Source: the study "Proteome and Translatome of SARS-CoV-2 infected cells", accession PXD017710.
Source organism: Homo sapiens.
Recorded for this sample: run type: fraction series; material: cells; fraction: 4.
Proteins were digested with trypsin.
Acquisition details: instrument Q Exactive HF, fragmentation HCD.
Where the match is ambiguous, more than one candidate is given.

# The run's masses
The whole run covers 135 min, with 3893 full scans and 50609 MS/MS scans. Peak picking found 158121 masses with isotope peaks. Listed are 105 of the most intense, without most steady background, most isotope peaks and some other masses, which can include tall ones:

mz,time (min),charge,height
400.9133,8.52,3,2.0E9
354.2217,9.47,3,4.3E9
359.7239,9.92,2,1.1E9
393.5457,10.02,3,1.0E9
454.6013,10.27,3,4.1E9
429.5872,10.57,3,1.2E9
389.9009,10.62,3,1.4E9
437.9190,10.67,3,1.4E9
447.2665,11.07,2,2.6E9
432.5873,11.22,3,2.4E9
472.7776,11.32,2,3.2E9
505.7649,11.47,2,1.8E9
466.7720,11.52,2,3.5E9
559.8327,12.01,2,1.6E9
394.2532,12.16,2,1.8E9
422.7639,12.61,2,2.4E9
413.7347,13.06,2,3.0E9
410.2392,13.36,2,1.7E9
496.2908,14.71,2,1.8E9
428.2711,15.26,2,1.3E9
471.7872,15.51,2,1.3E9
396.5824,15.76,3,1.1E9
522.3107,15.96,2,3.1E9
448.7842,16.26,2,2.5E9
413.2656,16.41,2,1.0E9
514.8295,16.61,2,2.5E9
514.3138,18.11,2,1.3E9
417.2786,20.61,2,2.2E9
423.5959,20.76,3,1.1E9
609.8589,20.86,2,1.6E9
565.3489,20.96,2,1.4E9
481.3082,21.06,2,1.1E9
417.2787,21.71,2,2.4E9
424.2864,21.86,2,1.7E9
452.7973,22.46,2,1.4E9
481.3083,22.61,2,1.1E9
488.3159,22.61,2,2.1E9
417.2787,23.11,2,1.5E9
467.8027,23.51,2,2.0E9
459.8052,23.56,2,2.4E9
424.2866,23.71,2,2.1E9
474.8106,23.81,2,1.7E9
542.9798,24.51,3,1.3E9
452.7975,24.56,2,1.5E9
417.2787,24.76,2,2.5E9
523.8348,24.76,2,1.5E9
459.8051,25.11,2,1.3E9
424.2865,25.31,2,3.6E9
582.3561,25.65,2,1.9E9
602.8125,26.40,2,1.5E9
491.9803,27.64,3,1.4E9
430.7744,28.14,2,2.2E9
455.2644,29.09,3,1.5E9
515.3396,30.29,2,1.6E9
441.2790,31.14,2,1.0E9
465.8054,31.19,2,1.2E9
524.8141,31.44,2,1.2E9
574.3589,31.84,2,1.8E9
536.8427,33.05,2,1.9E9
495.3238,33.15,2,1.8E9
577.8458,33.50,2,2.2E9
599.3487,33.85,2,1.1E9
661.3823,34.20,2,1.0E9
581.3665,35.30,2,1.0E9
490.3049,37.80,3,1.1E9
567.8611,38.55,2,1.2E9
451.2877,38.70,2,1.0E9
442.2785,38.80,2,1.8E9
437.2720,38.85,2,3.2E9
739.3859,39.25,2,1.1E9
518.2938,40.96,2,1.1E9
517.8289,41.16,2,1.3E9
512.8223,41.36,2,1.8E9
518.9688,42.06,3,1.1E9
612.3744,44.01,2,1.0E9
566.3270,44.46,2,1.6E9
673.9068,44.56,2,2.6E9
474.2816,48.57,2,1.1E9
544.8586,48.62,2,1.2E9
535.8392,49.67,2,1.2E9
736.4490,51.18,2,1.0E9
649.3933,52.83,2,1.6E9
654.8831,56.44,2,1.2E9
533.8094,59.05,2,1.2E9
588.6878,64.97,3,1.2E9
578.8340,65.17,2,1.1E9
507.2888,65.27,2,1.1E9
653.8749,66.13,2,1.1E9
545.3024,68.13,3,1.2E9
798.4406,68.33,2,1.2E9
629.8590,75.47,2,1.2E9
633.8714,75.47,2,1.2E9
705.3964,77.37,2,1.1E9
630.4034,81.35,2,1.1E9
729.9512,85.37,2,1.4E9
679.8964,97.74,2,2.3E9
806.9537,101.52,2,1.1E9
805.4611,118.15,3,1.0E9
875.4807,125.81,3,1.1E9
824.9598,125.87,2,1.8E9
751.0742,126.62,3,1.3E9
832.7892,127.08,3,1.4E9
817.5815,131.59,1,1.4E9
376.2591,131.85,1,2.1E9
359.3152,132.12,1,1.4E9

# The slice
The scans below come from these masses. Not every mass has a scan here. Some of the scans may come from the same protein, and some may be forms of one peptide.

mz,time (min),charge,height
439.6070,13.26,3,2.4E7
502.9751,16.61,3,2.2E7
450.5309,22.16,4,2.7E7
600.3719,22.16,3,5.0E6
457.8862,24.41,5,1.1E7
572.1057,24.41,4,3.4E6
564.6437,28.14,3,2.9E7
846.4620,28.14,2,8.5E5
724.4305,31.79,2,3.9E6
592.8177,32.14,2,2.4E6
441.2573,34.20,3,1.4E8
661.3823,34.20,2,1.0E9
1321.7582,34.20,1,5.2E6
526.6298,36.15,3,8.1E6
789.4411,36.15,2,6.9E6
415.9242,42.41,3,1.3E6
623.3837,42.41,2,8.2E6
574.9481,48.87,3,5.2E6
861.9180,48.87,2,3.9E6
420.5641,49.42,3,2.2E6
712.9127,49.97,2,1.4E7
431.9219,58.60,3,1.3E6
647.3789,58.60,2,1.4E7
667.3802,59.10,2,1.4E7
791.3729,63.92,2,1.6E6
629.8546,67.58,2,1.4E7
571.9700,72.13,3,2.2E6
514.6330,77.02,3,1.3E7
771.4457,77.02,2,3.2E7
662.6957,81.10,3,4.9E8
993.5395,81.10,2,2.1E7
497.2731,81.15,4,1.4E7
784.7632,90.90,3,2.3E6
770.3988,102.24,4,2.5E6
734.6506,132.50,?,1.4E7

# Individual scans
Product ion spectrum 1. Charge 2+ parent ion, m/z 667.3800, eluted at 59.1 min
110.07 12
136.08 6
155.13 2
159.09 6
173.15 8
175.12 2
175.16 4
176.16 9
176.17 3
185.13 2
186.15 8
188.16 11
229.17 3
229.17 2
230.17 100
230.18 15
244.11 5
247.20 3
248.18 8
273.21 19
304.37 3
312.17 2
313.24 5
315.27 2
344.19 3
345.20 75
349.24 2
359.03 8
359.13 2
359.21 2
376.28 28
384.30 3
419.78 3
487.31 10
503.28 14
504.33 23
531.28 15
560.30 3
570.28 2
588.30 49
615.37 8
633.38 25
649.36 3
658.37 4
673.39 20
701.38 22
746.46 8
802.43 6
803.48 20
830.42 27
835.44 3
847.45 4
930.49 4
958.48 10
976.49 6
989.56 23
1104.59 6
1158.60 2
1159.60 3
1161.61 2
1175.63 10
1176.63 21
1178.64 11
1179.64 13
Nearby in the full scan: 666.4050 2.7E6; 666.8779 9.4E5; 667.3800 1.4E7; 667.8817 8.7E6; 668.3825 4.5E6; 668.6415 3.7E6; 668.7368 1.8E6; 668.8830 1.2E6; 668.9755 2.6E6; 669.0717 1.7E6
Proposed peptide: (tmt)-DWGIEQK(tmt)
Confidence: 0.99
Source protein: Transmembrane protein 181 (TMEM181, Q9P2C4)
Fragment matches: 230.17: tag ion; 345.20: b1; 588.30: b3; 376.28: y1; 830.42: b5; 633.38: y3; 504.33: y2; 989.56: y6; 701.38: b4; 673.39: a4; 803.48: y5; 531.28: b2; 503.28: a2; 958.48: b6; 487.31: y2-NH3; 746.46: y4; 615.37: y3-H2O; 802.43: a5; 159.09: Imm-W; 244.11: internal-WG; 658.37: p-H2O++; 930.49: a6; 560.30: a3; 570.28: b3-H2O

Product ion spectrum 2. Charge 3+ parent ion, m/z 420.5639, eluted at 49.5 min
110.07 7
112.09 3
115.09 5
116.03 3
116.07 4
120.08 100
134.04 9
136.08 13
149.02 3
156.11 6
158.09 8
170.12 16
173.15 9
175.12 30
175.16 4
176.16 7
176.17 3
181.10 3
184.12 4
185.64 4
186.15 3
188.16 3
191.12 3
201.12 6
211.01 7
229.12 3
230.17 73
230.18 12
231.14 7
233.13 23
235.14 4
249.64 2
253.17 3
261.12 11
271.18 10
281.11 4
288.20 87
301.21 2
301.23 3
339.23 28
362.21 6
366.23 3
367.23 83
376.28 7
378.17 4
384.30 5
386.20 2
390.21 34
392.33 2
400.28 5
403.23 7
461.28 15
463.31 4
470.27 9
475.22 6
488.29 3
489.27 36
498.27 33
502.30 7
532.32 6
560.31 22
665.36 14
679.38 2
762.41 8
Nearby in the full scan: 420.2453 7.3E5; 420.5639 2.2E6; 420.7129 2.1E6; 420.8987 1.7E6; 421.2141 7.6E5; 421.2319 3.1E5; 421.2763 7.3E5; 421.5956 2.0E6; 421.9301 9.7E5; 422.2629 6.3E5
Proposed peptide: (tmt)-HMPYVDLR
Confidence: 0.99
Source protein: Transmembrane protein 181 (TMEM181, Q9P2C4)
Fragment matches: 288.20: y2; 367.23: b1; 230.17: tag ion; 498.27: b2; 175.12: y1; 339.23: a1; 233.13: internal-PY-CO; 665.36: y5; 136.08: Imm-Y; 261.12: internal-PY; 271.18: y2-NH3; 470.27: a2; 158.09: y1-NH3; 762.41: y6; 110.07: Imm-H; 502.30: y4; 403.23: y3; 475.22: internal-PYVD; 201.12: internal-DL-CO; 184.12: b1++; 378.17: internal-YVD; 229.12: internal-DL; 112.09: Imm-R-NH3; 386.20: y3-NH3; 249.64: b2++

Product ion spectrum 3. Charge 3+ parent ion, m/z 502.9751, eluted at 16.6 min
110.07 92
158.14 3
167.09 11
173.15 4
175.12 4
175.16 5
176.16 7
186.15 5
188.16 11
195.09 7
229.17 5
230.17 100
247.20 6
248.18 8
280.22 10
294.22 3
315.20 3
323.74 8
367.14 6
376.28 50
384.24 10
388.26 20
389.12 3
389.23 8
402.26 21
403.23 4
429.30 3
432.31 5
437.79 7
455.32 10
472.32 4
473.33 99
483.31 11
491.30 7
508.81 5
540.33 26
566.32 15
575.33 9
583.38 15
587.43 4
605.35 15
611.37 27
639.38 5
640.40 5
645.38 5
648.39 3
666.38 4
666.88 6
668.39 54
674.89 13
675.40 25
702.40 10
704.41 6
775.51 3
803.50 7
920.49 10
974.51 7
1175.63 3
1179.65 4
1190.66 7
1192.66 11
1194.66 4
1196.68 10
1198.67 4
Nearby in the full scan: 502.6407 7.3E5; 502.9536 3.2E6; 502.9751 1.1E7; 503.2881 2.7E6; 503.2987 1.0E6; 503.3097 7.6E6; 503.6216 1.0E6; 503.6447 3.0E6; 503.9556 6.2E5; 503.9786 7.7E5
Proposed peptide: (tmt)-K(tmt)SEVNDK(tmt)
Confidence: 0.99
Source protein: Structural maintenance of chromosomes protein 1A (SMC1A, Q14683)
Fragment matches: 230.17: tag ion; 376.28: y1; 402.26: b3++; 566.32: b6++; 605.35: y3; 920.49: y6; 491.30: y2; 803.50: b3; 704.41: y4; 508.81: b5++; 587.43: b1; 775.51: a3; 294.22: b1++

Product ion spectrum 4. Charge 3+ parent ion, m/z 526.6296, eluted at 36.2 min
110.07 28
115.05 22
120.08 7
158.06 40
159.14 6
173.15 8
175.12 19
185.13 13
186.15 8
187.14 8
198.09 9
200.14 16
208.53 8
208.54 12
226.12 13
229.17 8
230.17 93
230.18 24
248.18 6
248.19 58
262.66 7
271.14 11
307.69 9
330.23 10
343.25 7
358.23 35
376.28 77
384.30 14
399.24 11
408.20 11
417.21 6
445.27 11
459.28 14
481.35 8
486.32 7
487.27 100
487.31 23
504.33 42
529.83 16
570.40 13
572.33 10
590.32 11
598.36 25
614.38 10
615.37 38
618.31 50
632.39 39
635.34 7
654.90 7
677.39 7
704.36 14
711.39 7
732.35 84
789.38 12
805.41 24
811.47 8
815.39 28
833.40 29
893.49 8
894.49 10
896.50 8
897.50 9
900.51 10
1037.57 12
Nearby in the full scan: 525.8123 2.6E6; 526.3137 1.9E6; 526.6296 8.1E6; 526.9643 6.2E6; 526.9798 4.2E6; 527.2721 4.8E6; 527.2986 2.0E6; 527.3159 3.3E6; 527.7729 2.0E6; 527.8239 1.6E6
Proposed peptide: (tmt)-QEMNTLQQK(tmt)
Confidence: 0.99
Source protein: Structural maintenance of chromosomes protein 1A (SMC1A, Q14683)
Fragment matches: 487.27: b2; 230.17: tag ion; 732.35: b4; 376.28: y1; 618.31: b3; 504.33: y2; 632.39: y3; 615.37: y3-NH3; 358.23: b1; 833.40: b5; 815.39: b5-H2O; 805.41: a5; 487.31: y2-NH3; 459.28: a2; 704.36: a4; 590.32: a3; 614.38: y3-H2O; 330.23: a1; 486.32: y2-H2O

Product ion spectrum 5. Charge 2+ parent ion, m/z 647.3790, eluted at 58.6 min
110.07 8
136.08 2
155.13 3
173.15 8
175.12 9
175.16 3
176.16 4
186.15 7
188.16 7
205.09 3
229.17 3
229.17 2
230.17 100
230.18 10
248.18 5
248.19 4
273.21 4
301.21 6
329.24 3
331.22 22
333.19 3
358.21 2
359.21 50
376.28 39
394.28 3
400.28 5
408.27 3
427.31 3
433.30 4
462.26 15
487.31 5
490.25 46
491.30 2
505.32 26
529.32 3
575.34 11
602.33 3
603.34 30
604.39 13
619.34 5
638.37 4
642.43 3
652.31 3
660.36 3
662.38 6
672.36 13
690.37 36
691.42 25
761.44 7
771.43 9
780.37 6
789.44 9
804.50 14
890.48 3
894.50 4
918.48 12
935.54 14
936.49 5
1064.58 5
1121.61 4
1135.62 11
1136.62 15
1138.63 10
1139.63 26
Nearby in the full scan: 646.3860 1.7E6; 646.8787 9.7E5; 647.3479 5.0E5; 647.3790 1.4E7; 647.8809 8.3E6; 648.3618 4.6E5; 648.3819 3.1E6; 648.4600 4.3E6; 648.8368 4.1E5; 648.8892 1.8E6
Proposed peptide: (tmt)-EMLSVEK(tmt)
Confidence: 0.99
Source protein: Structural maintenance of chromosomes protein 1A (SMC1A, Q14683)
Fragment matches: 230.17: tag ion; 359.21: b1; 490.25: b2; 376.28: y1; 690.37: b4; 603.34: b3; 505.32: y2; 691.42: y4; 331.22: a1; 462.26: a2; 935.54: y6; 804.50: y5; 604.39: y3; 672.36: b4-H2O; 918.48: b6; 575.34: a3; 789.44: b5; 771.43: b5-H2O; 761.44: a5; 662.38: a4; 487.31: y2-H2O; 638.37: p-H2O++; 890.48: a6

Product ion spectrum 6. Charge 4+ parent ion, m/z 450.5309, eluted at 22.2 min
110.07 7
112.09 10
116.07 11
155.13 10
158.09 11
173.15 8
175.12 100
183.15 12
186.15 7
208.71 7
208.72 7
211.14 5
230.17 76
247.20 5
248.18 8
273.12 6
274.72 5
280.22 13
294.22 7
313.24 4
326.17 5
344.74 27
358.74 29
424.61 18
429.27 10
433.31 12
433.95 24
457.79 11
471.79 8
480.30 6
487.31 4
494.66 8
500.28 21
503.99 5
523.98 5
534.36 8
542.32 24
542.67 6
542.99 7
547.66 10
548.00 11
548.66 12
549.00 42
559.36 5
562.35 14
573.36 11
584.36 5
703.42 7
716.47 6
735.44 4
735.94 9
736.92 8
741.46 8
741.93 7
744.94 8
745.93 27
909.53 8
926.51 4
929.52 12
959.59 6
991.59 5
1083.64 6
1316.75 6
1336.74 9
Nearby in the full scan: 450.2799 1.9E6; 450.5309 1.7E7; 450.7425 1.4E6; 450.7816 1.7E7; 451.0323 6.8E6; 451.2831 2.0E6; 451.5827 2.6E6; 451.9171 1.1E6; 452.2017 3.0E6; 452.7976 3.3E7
Proposed peptide: (tmt)-K(tmt)EPEK(tmt)PIDR
Confidence: 0.99
Source protein: Histone deacetylase complex subunit SAP18 (SAP18, O00422)
Fragment matches: 175.12: y1; 230.17: tag ion; 358.74: b2++; 542.32: y7++; 433.95: b5+++; 500.28: y4; 158.09: y1-NH3; 112.09: Imm-R-NH3; 429.27: y5++; 471.79: b4++; 909.53: internal-PEK(tmt)PID; 294.22: b1++; 716.47: b2; 1083.64: y7; 273.12: y2-NH3; 584.36: internal-PEK(tmt); 503.99: b7+++; 326.17: internal-PID

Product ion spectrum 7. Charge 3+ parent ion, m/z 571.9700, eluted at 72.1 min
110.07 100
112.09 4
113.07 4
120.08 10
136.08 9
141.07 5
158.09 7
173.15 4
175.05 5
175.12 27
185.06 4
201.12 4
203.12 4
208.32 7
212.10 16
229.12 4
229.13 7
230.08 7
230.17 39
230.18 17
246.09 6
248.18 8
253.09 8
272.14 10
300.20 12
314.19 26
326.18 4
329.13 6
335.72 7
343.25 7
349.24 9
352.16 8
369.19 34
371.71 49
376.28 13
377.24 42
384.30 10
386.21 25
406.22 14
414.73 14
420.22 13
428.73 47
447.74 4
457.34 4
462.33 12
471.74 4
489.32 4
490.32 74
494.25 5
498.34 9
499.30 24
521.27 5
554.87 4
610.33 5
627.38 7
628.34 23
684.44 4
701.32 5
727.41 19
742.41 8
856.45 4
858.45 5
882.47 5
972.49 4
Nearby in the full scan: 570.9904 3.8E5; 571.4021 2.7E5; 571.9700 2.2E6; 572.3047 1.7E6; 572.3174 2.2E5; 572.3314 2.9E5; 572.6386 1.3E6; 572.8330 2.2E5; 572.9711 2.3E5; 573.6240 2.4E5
Proposed peptide: (tmt)-FLHDNMVEIPNR
Confidence: 0.99
Source protein: DNA ligase 3 (LIG3, P49916)
Fragment matches: 110.07: Imm-H; 490.32: b2; 371.71: b4++; 428.73: b5++; 377.24: b1; 230.17: tag ion; 369.19: y3-NH3; 175.12: y1; 314.19: b3++; 386.21: y3; 499.30: y4; 628.34: y5; 727.41: y6; 212.10: internal-PN; 420.22: b5-NH3++; 462.33: a2; 272.14: y2-NH3; 120.08: Imm-F; 349.24: a1; 742.41: b4; 253.09: internal-HD; 158.09: y1-NH3; 230.08: internal-DN; 627.38: b3; 246.09: internal-NM; 494.25: b6++; 610.33: y5-H2O; 858.45: y7; 201.12: internal-VE-CO; 229.12: internal-VE; 856.45: b5; 972.49: y8; 112.09: Imm-R-NH3

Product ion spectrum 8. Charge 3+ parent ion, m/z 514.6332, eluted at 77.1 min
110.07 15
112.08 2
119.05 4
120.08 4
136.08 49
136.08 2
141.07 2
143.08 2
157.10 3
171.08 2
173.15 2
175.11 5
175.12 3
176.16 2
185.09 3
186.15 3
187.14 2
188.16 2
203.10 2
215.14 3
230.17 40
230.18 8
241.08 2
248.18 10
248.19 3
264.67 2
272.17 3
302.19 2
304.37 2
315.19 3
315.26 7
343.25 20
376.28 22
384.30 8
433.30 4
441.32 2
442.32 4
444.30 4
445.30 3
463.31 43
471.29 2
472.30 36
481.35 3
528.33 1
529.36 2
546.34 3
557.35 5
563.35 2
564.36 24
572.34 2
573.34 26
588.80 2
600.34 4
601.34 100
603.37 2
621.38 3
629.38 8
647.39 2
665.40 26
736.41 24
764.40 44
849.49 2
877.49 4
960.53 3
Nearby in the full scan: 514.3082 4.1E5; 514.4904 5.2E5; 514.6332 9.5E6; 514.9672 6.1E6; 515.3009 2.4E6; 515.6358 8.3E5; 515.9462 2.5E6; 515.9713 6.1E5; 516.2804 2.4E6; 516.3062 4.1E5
Proposed peptide: (tmt)-LEEYITTSK(tmt)
Confidence: 0.99
Source protein: Structural maintenance of chromosomes protein 1A (SMC1A, Q14683)
Fragment matches: 601.34: b3; 136.08: Imm-Y; 764.40: b4; 463.31: y2; 230.17: tag ion; 472.30: b2; 573.34: a3; 665.40: y4; 736.41: a4; 564.36: y3; 376.28: y1; 343.25: b1; 315.26: a1; 175.11: internal-TT-CO; 444.30: a2; 877.49: b5; 185.09: internal-TT-H2O; 445.30: y2-H2O; 215.14: internal-IT; 960.53: b6-H2O; 546.34: y3-H2O; 647.39: y4-H2O; 849.49: a5; 187.14: internal-IT-CO; 203.10: internal-TT

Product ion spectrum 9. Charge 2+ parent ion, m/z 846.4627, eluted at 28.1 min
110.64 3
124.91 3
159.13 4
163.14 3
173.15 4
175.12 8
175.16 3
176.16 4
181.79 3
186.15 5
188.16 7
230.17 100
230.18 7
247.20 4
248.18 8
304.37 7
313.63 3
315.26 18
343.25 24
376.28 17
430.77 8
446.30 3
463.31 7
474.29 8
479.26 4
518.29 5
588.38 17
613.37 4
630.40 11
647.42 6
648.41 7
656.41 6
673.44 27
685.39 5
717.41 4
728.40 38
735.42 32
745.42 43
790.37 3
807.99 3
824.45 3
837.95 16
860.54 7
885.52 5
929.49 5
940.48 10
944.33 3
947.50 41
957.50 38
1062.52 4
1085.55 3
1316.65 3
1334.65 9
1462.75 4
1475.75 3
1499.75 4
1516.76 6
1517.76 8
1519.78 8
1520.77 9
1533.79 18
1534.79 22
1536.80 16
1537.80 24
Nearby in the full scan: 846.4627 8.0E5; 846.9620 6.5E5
Proposed peptide: (tmt)-IMRDPDTGNSK(tmt)
Confidence: 0.99
Source protein: Splicing factor 3B subunit 4 (SF3B4, Q15427)
Fragment matches: 230.17: tag ion; 745.42: b4; 947.50: y7; 957.50: b6; 728.40: b4-NH3; 735.42: y5; 343.25: b1; 315.26: a1; 376.28: y1; 837.95: p-NH3++; 630.40: b3; 940.48: b6-NH3; 474.29: b2; 463.31: y2; 929.49: y7-H2O; 717.41: y5-H2O; 1062.52: y8; 613.37: b3-NH3; 479.26: b6++; 1316.65: b10; 446.30: a2

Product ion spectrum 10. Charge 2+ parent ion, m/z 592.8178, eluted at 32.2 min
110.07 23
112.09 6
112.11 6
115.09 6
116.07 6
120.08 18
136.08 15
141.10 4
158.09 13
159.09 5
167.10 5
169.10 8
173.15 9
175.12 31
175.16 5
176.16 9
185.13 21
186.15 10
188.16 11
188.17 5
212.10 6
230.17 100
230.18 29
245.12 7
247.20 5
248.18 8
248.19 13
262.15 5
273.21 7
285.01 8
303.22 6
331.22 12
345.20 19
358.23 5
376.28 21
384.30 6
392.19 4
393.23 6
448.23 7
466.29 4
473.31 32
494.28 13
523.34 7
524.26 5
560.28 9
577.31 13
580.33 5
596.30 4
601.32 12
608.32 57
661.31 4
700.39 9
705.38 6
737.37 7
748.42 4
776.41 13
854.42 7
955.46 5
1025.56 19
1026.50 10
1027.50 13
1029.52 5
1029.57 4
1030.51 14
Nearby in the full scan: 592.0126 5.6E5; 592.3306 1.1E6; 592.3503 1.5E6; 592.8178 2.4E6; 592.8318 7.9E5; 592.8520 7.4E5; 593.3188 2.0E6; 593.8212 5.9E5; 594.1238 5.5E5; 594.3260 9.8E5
Proposed peptide: (tmt)-TYNPAFSR
Confidence: 0.99
Source protein: Transmembrane protein 181 (TMEM181, Q9P2C4)
Fragment matches: 230.17: tag ion; 608.32: b3; 175.12: y1; 120.08: Imm-F; 136.08: Imm-Y; 577.31: y5; 158.09: y1-NH3; 776.41: b5; 494.28: b2; 331.22: b1; 560.28: y5-NH3; 245.12: y2-NH3; 854.42: y7; 705.38: b4; 112.09: Imm-R-NH3; 303.22: a1; 580.33: a3; 262.15: y2; 392.19: y3-NH3; 466.29: a2; 748.42: a5

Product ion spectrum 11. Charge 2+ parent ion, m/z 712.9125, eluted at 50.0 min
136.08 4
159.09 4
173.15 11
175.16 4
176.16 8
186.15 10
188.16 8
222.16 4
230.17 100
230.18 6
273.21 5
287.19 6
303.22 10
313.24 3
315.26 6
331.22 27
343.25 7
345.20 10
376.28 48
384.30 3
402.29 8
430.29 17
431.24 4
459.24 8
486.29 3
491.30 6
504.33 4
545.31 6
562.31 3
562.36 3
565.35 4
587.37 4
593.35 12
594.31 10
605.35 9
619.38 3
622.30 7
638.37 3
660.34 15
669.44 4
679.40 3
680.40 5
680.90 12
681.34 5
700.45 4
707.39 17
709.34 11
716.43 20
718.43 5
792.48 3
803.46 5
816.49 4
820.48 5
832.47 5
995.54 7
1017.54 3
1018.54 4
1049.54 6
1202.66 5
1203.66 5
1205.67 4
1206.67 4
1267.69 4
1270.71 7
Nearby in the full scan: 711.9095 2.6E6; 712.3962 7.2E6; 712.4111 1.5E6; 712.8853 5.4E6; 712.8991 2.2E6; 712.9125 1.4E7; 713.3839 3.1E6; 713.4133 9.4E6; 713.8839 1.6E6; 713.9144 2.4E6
Proposed peptide: (tmt)-TVYNLNDK(tmt)
Confidence: 0.99
Source protein: DNA ligase 3 (LIG3, P49916)
Fragment matches: 230.17: tag ion; 376.28: y1; 331.22: b1; 707.39: b4; 430.29: b2; 593.35: b3; 303.22: a1; 605.35: y3; 402.29: a2; 995.54: y6; 491.30: y2; 1049.54: b7; 718.43: y4; 820.48: b5; 832.47: y5; 565.35: a3; 136.08: Imm-Y; 679.40: a4; 792.48: a5
Probable co-eluting peptide: (tmt)-DNYSPGWK(tmt) [z=2] - 459.24: b2; 562.36: y2; 619.38: y3; 622.30: b3; 709.34: b4; 716.43: y4; 803.46: y5

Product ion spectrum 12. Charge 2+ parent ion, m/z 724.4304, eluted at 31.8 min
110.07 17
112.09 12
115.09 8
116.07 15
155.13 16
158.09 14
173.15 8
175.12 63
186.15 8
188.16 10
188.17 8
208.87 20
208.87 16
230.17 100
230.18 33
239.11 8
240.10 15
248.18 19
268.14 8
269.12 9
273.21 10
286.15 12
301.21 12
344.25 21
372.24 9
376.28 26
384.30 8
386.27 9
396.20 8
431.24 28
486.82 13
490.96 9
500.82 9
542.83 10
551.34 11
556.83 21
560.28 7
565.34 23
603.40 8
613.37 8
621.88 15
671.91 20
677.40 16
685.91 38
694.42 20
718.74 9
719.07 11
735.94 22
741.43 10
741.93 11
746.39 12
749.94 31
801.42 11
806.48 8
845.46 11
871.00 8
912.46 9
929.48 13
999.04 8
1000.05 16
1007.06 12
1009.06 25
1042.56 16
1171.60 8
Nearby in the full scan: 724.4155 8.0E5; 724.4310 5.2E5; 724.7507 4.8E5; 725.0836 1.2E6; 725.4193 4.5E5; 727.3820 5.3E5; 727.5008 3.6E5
Proposed peptide: (tmt)-AATSEGVQVK(tmt)
Confidence: 0.90
Source protein: Methyl-CpG-binding protein 2 (MECP2, P51608)
Fragment matches: 230.17: tag ion; 376.28: y1; 344.25: a2; 746.39: b6; 301.21: b1; 845.46: b7; 273.21: a1; 372.24: b2; 603.40: y3
Probable co-eluting peptide: (tmt)-RK(tmt)QEELQQLEQQR [z=3] - 175.12: y1; 431.24: y3; 560.28: y4; 801.42: y6; 929.48: y7; 1042.56: y8; 1171.60: y9

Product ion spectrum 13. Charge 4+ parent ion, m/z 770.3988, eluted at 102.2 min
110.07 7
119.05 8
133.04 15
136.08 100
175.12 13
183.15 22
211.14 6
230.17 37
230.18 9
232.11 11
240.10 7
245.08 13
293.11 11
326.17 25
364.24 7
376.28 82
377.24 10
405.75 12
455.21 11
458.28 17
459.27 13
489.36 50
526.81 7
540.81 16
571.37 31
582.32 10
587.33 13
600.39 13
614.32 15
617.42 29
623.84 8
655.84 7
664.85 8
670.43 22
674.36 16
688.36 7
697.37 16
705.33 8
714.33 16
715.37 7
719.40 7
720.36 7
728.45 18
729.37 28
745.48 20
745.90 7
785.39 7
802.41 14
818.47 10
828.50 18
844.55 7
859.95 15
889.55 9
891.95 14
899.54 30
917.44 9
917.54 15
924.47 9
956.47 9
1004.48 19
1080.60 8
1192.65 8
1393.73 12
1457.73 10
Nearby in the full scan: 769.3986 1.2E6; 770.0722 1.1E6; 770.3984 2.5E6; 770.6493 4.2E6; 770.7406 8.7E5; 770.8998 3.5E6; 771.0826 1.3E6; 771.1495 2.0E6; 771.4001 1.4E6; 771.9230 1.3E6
Proposed peptide: (tmt)-RGFEVVYM(ox)TEPIDEYC(cam)VQQLK(tmt)
Confidence: 0.99
Source protein: Heat shock protein HSP 90-beta (HSP90AB1, P08238)
Fragment matches: 136.08: Imm-Y; 376.28: y1; 489.36: y2; 230.17: tag ion; 617.42: y3; 729.37: b10++; 326.17: internal-PID; 183.15: internal-PI-CO; 745.48: y4; 728.45: y4-NH3; 540.81: b7++; 614.32: b8++; 133.04: Imm-C(cam); 917.54: b6; 802.41: y11-H2O++; 891.95: b13++; 459.27: b6++; 600.39: y3-NH3; 245.08: internal-DE; 1393.73: b10-CH4SO; 455.21: internal-EPID; 293.11: internal-EY; 818.47: b5; 1457.73: b10; 889.55: a6; 956.47: b14++; 1080.60: b7; 664.85: b9++; 844.55: y5; 655.84: b9-H2O++; 720.36: b10-H2O++; 719.40: b4; 211.14: internal-PI
Probable co-eluting peptide: (tmt)-DLLVTGAYEISDQSGGAGGLR [z=3] - 175.12: y1; 458.28: b2; 571.37: b3; 587.33: y7; 670.43: b4; 674.36: y8; 828.50: b6; 899.54: b7; 917.44: y10; 1004.48: y11

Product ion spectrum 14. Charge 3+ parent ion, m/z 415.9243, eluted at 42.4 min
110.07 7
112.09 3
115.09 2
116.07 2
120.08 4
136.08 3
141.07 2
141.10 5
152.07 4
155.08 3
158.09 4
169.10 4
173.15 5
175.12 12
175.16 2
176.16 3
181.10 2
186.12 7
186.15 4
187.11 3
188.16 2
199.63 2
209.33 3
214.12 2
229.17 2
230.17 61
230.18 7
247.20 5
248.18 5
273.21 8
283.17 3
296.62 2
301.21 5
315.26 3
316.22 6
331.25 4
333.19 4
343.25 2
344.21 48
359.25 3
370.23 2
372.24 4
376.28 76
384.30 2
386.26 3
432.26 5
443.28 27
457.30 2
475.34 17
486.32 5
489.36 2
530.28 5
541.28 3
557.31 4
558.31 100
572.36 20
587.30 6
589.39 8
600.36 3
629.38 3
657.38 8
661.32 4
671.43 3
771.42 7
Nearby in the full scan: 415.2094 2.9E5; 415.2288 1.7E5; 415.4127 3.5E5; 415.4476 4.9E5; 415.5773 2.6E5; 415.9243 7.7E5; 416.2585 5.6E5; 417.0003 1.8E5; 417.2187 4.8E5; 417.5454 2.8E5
Proposed peptide: (tmt)-NVDVNVK(tmt)
Confidence: 0.99
Source protein: Acyl-CoA-binding domain-containing protein 6 (ACBD6, Q9BR61)
Fragment matches: 558.31: b3; 376.28: y1; 230.17: tag ion; 344.21: b1; 443.28: b2; 572.36: y3-NH3; 475.34: y2; 657.38: b4; 589.39: y3; 771.42: b5; 186.12: internal-VN-CO; 316.22: a1; 629.38: a4; 671.43: y4-NH3; 541.28: b3-NH3; 359.25: y1-NH3; 214.12: internal-VN

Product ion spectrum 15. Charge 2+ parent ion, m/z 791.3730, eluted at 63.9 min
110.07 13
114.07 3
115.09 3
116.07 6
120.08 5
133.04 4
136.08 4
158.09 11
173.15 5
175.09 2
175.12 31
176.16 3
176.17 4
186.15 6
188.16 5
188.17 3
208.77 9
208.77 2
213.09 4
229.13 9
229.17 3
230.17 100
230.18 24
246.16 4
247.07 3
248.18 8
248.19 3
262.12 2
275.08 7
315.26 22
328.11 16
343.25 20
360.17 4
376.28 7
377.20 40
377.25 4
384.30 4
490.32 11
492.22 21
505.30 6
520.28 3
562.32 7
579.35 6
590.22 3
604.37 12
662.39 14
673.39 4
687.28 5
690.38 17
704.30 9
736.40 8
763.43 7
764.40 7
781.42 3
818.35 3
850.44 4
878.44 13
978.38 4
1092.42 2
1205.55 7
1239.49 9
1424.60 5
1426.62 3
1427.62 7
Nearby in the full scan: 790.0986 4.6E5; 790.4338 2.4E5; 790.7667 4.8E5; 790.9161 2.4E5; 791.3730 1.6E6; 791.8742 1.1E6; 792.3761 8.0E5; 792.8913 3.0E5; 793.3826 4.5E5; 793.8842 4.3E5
Proposed peptide: (tmt)-IFNC(cam)NPDDMAR
Confidence: 0.99
Source protein: DNA ligase 3 (LIG3, P49916)
Fragment matches: 230.17: tag ion; 377.20: y3; 175.12: y1; 315.26: a1; 492.22: y4; 343.25: b1; 328.11: internal-PDD; 878.44: b5; 604.37: b3; 158.09: y1-NH3; 490.32: b2; 704.30: y6; 1239.49: y10; 229.13: y2-NH3; 736.40: a4; 1205.55: b8; 275.08: internal-NC(cam); 764.40: b4; 120.08: Imm-F; 687.28: y6-NH3; 850.44: a5; 978.38: y8; 360.17: y3-NH3; 246.16: y2; 213.09: internal-PD; 133.04: Imm-C(cam); 247.07: internal-DM; 590.22: y5-NH3; 818.35: y7; 262.12: internal-FN; 1092.42: y9

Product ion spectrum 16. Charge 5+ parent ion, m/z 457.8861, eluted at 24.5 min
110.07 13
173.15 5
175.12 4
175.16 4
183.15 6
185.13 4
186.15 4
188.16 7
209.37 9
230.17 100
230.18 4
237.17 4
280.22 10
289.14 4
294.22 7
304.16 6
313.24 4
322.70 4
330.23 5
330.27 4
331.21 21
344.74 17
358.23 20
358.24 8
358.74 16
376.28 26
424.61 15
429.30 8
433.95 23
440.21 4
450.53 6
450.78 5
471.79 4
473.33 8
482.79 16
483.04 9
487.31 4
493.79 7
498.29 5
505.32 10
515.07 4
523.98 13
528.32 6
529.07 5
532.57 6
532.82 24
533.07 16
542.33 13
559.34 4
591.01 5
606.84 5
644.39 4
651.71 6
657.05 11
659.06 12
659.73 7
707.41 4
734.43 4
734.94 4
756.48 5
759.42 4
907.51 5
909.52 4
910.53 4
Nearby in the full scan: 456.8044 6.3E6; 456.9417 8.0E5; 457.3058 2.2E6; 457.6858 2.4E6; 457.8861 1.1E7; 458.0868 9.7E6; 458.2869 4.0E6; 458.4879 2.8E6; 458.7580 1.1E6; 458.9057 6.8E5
Relative to scan 6, this peptide measures about 486.30 Da heavier. The peaks in common include scan 6's b1++, b2++, b4++ and b5+++.
Proposed peptide: (tmt)-K(tmt)EPEK(tmt)PIDREK(tmt)
Confidence: 0.99
Source protein: Histone deacetylase complex subunit SAP18 (SAP18, O00422)
Fragment matches: 230.17: tag ion; 376.28: y1; 433.95: b5+++; 331.21: y3++; 358.74: b2++; 542.33: b8+++; 523.98: y9+++; 505.32: y2; 294.22: b1++; 493.79: y6++; 644.39: y3-NH3; 471.79: b4++; 910.53: internal-PEK(tmt)PID isotope; 487.31: y2-H2O; 759.42: y4-NH3; 322.70: y3-NH3++; 909.52: internal-PEK(tmt)PID

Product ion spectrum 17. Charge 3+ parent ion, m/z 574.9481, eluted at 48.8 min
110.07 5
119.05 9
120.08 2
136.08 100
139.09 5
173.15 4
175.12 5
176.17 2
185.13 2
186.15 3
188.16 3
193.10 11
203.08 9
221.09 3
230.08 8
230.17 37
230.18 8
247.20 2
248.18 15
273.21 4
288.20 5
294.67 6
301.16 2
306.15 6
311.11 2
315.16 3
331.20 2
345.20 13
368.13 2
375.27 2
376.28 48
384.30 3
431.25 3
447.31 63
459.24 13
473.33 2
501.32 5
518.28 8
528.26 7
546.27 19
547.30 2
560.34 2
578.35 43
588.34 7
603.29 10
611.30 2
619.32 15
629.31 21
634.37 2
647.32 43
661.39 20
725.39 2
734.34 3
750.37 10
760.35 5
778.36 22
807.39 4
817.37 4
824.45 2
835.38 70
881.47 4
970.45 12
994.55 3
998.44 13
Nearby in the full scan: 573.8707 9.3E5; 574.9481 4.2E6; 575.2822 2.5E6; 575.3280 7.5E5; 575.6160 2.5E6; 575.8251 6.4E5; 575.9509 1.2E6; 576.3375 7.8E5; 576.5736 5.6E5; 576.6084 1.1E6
Proposed peptide: (tmt)-DNSTMGYM(ox)MAK(tmt)
Confidence: 0.99
Source protein: Heat shock protein HSP 90-beta (HSP90AB1, P08238) (or a close relative)
Fragment matches: 136.08: Imm-Y; 835.38: b6; 447.31: y2; 376.28: y1; 578.35: y3; 647.32: b4; 230.17: tag ion; 778.36: b5; 629.31: b4-H2O; 661.39: y4-CH4SO; 546.27: b3; 619.32: a4; 459.24: b2; 345.20: b1; 998.44: b7; 970.45: a7; 193.10: internal-GY-CO; 750.37: a5; 203.08: internal-MA; 518.28: a3; 528.26: b3-H2O; 760.35: b5-H2O; 881.47: y6-CH4SO; 807.39: a6; 817.37: b6-H2O; 431.25: a2; 221.09: internal-GY; 725.39: y4; 311.11: internal-YM(ox); 560.34: y3-H2O; 368.13: internal-GYM(ox); 824.45: y5-CH4SO

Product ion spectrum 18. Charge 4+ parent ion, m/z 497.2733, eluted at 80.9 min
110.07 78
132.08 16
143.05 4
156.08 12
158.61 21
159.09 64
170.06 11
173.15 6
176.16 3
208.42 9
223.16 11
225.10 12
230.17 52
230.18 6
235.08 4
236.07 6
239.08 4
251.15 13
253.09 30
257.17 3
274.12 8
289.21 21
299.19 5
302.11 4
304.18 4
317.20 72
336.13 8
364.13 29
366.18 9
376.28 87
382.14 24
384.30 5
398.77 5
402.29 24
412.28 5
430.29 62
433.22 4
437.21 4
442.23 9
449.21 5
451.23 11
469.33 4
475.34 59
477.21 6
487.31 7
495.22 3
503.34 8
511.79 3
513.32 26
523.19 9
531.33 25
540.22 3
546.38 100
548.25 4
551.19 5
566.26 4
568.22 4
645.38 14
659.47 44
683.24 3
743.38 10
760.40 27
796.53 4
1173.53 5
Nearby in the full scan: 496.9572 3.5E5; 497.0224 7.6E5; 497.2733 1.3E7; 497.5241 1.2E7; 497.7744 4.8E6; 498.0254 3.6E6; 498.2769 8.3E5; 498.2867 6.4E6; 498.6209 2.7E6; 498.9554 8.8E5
Proposed peptide: (tmt)-SLTNDWEDHLAVK(tmt)
Confidence: 0.99
Source protein: Heat shock protein HSP 90-beta (HSP90AB1, P08238) (or a close relative)
Fragment matches: 546.38: y3; 376.28: y1; 110.07: Imm-H; 317.20: b1; 159.09: Imm-W; 430.29: b2; 475.34: y2; 230.17: tag ion; 659.47: y4; 253.09: internal-DH; 364.13: internal-EDH-H2O; 760.40: b5; 513.32: b3-H2O; 531.33: b3; 402.29: a2; 382.14: internal-EDH; 289.21: a1; 645.38: b4; 251.15: internal-HL; 225.10: internal-DH-CO; 223.16: internal-HL-CO; 743.38: b5-NH3; 366.18: internal-DHL; 274.12: internal-DW-CO; 503.34: a3; 412.28: b2-H2O; 398.77: y5++; 1173.53: b8-NH3; 796.53: y5; 437.21: internal-DHLA; 568.22: internal-WEDH; 302.11: internal-DW; 511.79: y7-H2O++; 495.22: internal-EDHL

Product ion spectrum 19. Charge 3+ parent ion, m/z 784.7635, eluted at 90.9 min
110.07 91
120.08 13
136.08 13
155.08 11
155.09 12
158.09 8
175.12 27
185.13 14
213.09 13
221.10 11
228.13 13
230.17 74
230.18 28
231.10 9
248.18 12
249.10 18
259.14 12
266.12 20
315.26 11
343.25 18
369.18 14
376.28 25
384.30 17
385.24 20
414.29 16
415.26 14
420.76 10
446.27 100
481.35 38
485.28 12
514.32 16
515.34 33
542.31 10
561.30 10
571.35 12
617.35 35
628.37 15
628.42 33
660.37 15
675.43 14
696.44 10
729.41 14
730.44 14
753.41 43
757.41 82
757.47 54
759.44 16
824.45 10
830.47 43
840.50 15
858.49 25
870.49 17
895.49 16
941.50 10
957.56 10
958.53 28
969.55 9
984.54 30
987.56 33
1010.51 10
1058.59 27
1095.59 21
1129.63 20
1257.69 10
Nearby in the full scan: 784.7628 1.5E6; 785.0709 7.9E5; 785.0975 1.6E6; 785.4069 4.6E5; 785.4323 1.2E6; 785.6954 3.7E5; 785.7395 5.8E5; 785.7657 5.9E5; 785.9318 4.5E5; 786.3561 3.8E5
Proposed peptide: (tmt)-LATLETEAAQHQAVVDGLTR
Confidence: 0.99
Source protein: Protein phosphatase 1 regulatory subunit 21 (PPP1R21, Q6ZMI0)
Fragment matches: 446.27: y4; 110.07: Imm-H; 230.17: tag ion; 757.47: b5; 830.47: y8; 987.56: b7; 628.42: b4; 515.34: b3; 958.53: y9; 175.12: y1; 1058.59: b8; 1095.59: y10; 266.12: internal-QH; 1129.63: b9; 343.25: b1; 414.29: b2; 759.44: y7; 660.37: y6; 840.50: b6-H2O; 213.09: internal-ET-H2O; 259.14: y2-NH3; 315.26: a1; 561.30: y5; 1257.69: b10; 941.50: y9-NH3; 231.10: internal-ET; 969.55: b7-H2O; 158.09: y1-NH3

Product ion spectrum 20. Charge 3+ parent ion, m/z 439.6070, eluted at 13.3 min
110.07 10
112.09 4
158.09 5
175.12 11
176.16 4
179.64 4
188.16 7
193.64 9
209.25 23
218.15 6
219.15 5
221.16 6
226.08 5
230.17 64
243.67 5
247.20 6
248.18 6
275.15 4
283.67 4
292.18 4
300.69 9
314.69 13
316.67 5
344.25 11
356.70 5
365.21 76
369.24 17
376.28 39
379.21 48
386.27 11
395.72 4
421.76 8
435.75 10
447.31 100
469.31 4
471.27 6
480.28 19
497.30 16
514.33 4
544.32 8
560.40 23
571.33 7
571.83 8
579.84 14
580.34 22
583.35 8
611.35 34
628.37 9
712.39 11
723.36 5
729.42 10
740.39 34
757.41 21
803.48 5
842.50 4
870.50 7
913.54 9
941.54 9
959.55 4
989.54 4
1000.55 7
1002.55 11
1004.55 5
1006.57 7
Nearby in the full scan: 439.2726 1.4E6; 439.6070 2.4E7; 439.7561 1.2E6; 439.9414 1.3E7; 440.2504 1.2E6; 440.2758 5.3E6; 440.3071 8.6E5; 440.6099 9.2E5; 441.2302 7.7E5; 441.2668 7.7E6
Proposed peptide: (tmt)-RQNEIAK(tmt)
Confidence: 0.99
Source protein: Structural maintenance of chromosomes protein 1A (SMC1A, Q14683)
Fragment matches: 447.31: y2; 230.17: tag ion; 379.21: b4++; 376.28: y1; 611.35: b3-NH3; 740.39: b4-NH3; 560.40: y3; 757.41: b4; 497.30: b2-NH3; 314.69: b3++; 386.27: b1; 729.42: a4; 435.75: b5++; 941.54: b6; 193.64: b1++; 913.54: a6; 628.37: b3; 870.50: b5; 471.27: b6++; 803.48: y5; 112.09: Imm-R-NH3; 842.50: a5; 514.33: b2

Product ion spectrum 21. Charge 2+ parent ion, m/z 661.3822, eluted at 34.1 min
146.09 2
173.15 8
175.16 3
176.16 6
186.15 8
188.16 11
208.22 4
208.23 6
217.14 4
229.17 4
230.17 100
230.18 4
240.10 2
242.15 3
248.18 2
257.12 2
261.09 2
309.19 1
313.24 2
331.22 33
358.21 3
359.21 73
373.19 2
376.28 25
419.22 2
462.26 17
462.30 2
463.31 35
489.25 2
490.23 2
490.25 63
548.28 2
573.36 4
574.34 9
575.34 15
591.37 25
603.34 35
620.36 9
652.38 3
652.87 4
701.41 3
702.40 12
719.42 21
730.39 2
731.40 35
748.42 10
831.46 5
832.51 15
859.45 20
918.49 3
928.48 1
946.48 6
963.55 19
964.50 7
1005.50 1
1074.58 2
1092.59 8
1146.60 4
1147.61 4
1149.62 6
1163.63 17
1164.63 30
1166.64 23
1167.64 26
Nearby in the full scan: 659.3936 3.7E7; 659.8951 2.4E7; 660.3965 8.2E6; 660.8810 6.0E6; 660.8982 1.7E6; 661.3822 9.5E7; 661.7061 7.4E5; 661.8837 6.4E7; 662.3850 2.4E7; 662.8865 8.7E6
Proposed peptide: (tmt)-EMLQQSK(tmt)
Confidence: 0.99
Source protein: Heat shock protein HSP 90-beta (HSP90AB1, P08238) (or a close relative)
Fragment matches: 230.17: tag ion; 359.21: b1; 490.25: b2; 731.40: b4; 463.31: y2; 603.34: b3; 331.22: a1; 591.37: y3; 376.28: y1; 719.42: y4; 859.45: b5; 963.55: y6; 462.26: a2; 832.51: y5; 575.34: a3; 702.40: y4-NH3; 574.34: y3-NH3; 946.48: b6; 831.46: a5; 573.36: y3-H2O; 652.87: p-NH3++; 701.41: y4-H2O; 918.49: a6; 242.15: internal-LQ; 652.38: p-H2O++; 257.12: internal-QQ; 373.19: internal-MLQ; 928.48: b6-H2O

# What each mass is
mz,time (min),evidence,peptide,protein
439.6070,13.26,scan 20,(tmt)-RQNEIAK(tmt),SMC1A
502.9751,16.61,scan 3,(tmt)-K(tmt)SEVNDK(tmt),SMC1A
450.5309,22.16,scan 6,(tmt)-K(tmt)EPEK(tmt)PIDR,SAP18
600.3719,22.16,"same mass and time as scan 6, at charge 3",(tmt)-K(tmt)EPEK(tmt)PIDR,SAP18
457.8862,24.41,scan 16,(tmt)-K(tmt)EPEK(tmt)PIDREK(tmt),SAP18
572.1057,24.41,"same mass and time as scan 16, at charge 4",(tmt)-K(tmt)EPEK(tmt)PIDREK(tmt),SAP18
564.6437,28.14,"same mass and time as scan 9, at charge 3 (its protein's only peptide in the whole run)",(tmt)-IMRDPDTGNSK(tmt),SF3B4 (rests on one peptide)
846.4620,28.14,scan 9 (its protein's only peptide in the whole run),(tmt)-IMRDPDTGNSK(tmt),SF3B4 (rests on one peptide)
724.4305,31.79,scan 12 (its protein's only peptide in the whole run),(tmt)-AATSEGVQVK(tmt),MECP2 (rests on one peptide)
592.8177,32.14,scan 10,(tmt)-TYNPAFSR,TMEM181
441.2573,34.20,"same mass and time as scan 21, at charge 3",(tmt)-EMLQQSK(tmt),HSP90AB1 (or a close relative)
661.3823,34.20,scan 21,(tmt)-EMLQQSK(tmt),HSP90AB1 (or a close relative)
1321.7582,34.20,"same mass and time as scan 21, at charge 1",(tmt)-EMLQQSK(tmt),HSP90AB1 (or a close relative)
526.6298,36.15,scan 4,(tmt)-QEMNTLQQK(tmt),SMC1A
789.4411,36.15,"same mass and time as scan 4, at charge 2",(tmt)-QEMNTLQQK(tmt),SMC1A
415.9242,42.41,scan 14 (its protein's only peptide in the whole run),(tmt)-NVDVNVK(tmt),ACBD6 (rests on one peptide)
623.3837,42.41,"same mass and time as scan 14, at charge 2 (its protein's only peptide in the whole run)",(tmt)-NVDVNVK(tmt),ACBD6 (rests on one peptide)
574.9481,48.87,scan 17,(tmt)-DNSTMGYM(ox)MAK(tmt),HSP90AB1 (or a close relative)
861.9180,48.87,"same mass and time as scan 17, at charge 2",(tmt)-DNSTMGYM(ox)MAK(tmt),HSP90AB1 (or a close relative)
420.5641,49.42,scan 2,(tmt)-HMPYVDLR,TMEM181
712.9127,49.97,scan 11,(tmt)-TVYNLNDK(tmt),LIG3
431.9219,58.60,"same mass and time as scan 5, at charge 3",(tmt)-EMLSVEK(tmt),SMC1A
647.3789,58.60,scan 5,(tmt)-EMLSVEK(tmt),SMC1A
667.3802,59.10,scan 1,(tmt)-DWGIEQK(tmt),TMEM181
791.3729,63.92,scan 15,(tmt)-IFNC(cam)NPDDMAR,LIG3
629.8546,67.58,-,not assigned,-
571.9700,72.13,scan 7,(tmt)-FLHDNMVEIPNR,LIG3
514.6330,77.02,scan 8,(tmt)-LEEYITTSK(tmt),SMC1A
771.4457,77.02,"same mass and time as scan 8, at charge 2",(tmt)-LEEYITTSK(tmt),SMC1A
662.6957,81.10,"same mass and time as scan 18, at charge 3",(tmt)-SLTNDWEDHLAVK(tmt),HSP90AB1 (or a close relative)
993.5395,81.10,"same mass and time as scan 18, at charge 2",(tmt)-SLTNDWEDHLAVK(tmt),HSP90AB1 (or a close relative)
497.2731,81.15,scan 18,(tmt)-SLTNDWEDHLAVK(tmt),HSP90AB1 (or a close relative)
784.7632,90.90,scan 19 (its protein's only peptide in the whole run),(tmt)-LATLETEAAQHQAVVDGLTR,PPP1R21 (rests on one peptide)
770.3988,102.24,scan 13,(tmt)-RGFEVVYM(ox)TEPIDEYC(cam)VQQLK(tmt),HSP90AB1
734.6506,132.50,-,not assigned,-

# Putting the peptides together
- Scans 1, 2 and 10: 3 peptides of Transmembrane protein 181 (TMEM181, Q9P2C4). These scans cover residues 167-174, 205-211 and 348-355 of its 475 residues.
- Scans 3, 4, 5, 8 and 20: 5 peptides of Structural maintenance of chromosomes protein 1A (SMC1A, Q14683). These scans cover residues 339-345, 438-446, 799-805, 881-887 and 1001-1009 of its 1233 residues.
- Scans 6 and 16: 2 peptides of Histone deacetylase complex subunit SAP18 (SAP18, O00422). These scans cover residues 14-24 of its 153 residues.
- Scans 7, 11 and 15: 3 peptides of DNA ligase 3 (LIG3, P49916). These scans cover residues 317-324, 333-343 and 616-627 of its 1009 residues.
- Scans 13, 17, 18 and 21: 4 peptides of Heat shock protein HSP 90-beta (HSP90AB1, P08238). These scans cover residues 307-319, 393-399, 506-526 and 613-623 of its 724 residues. 3 of the peptides could also come from a close relative.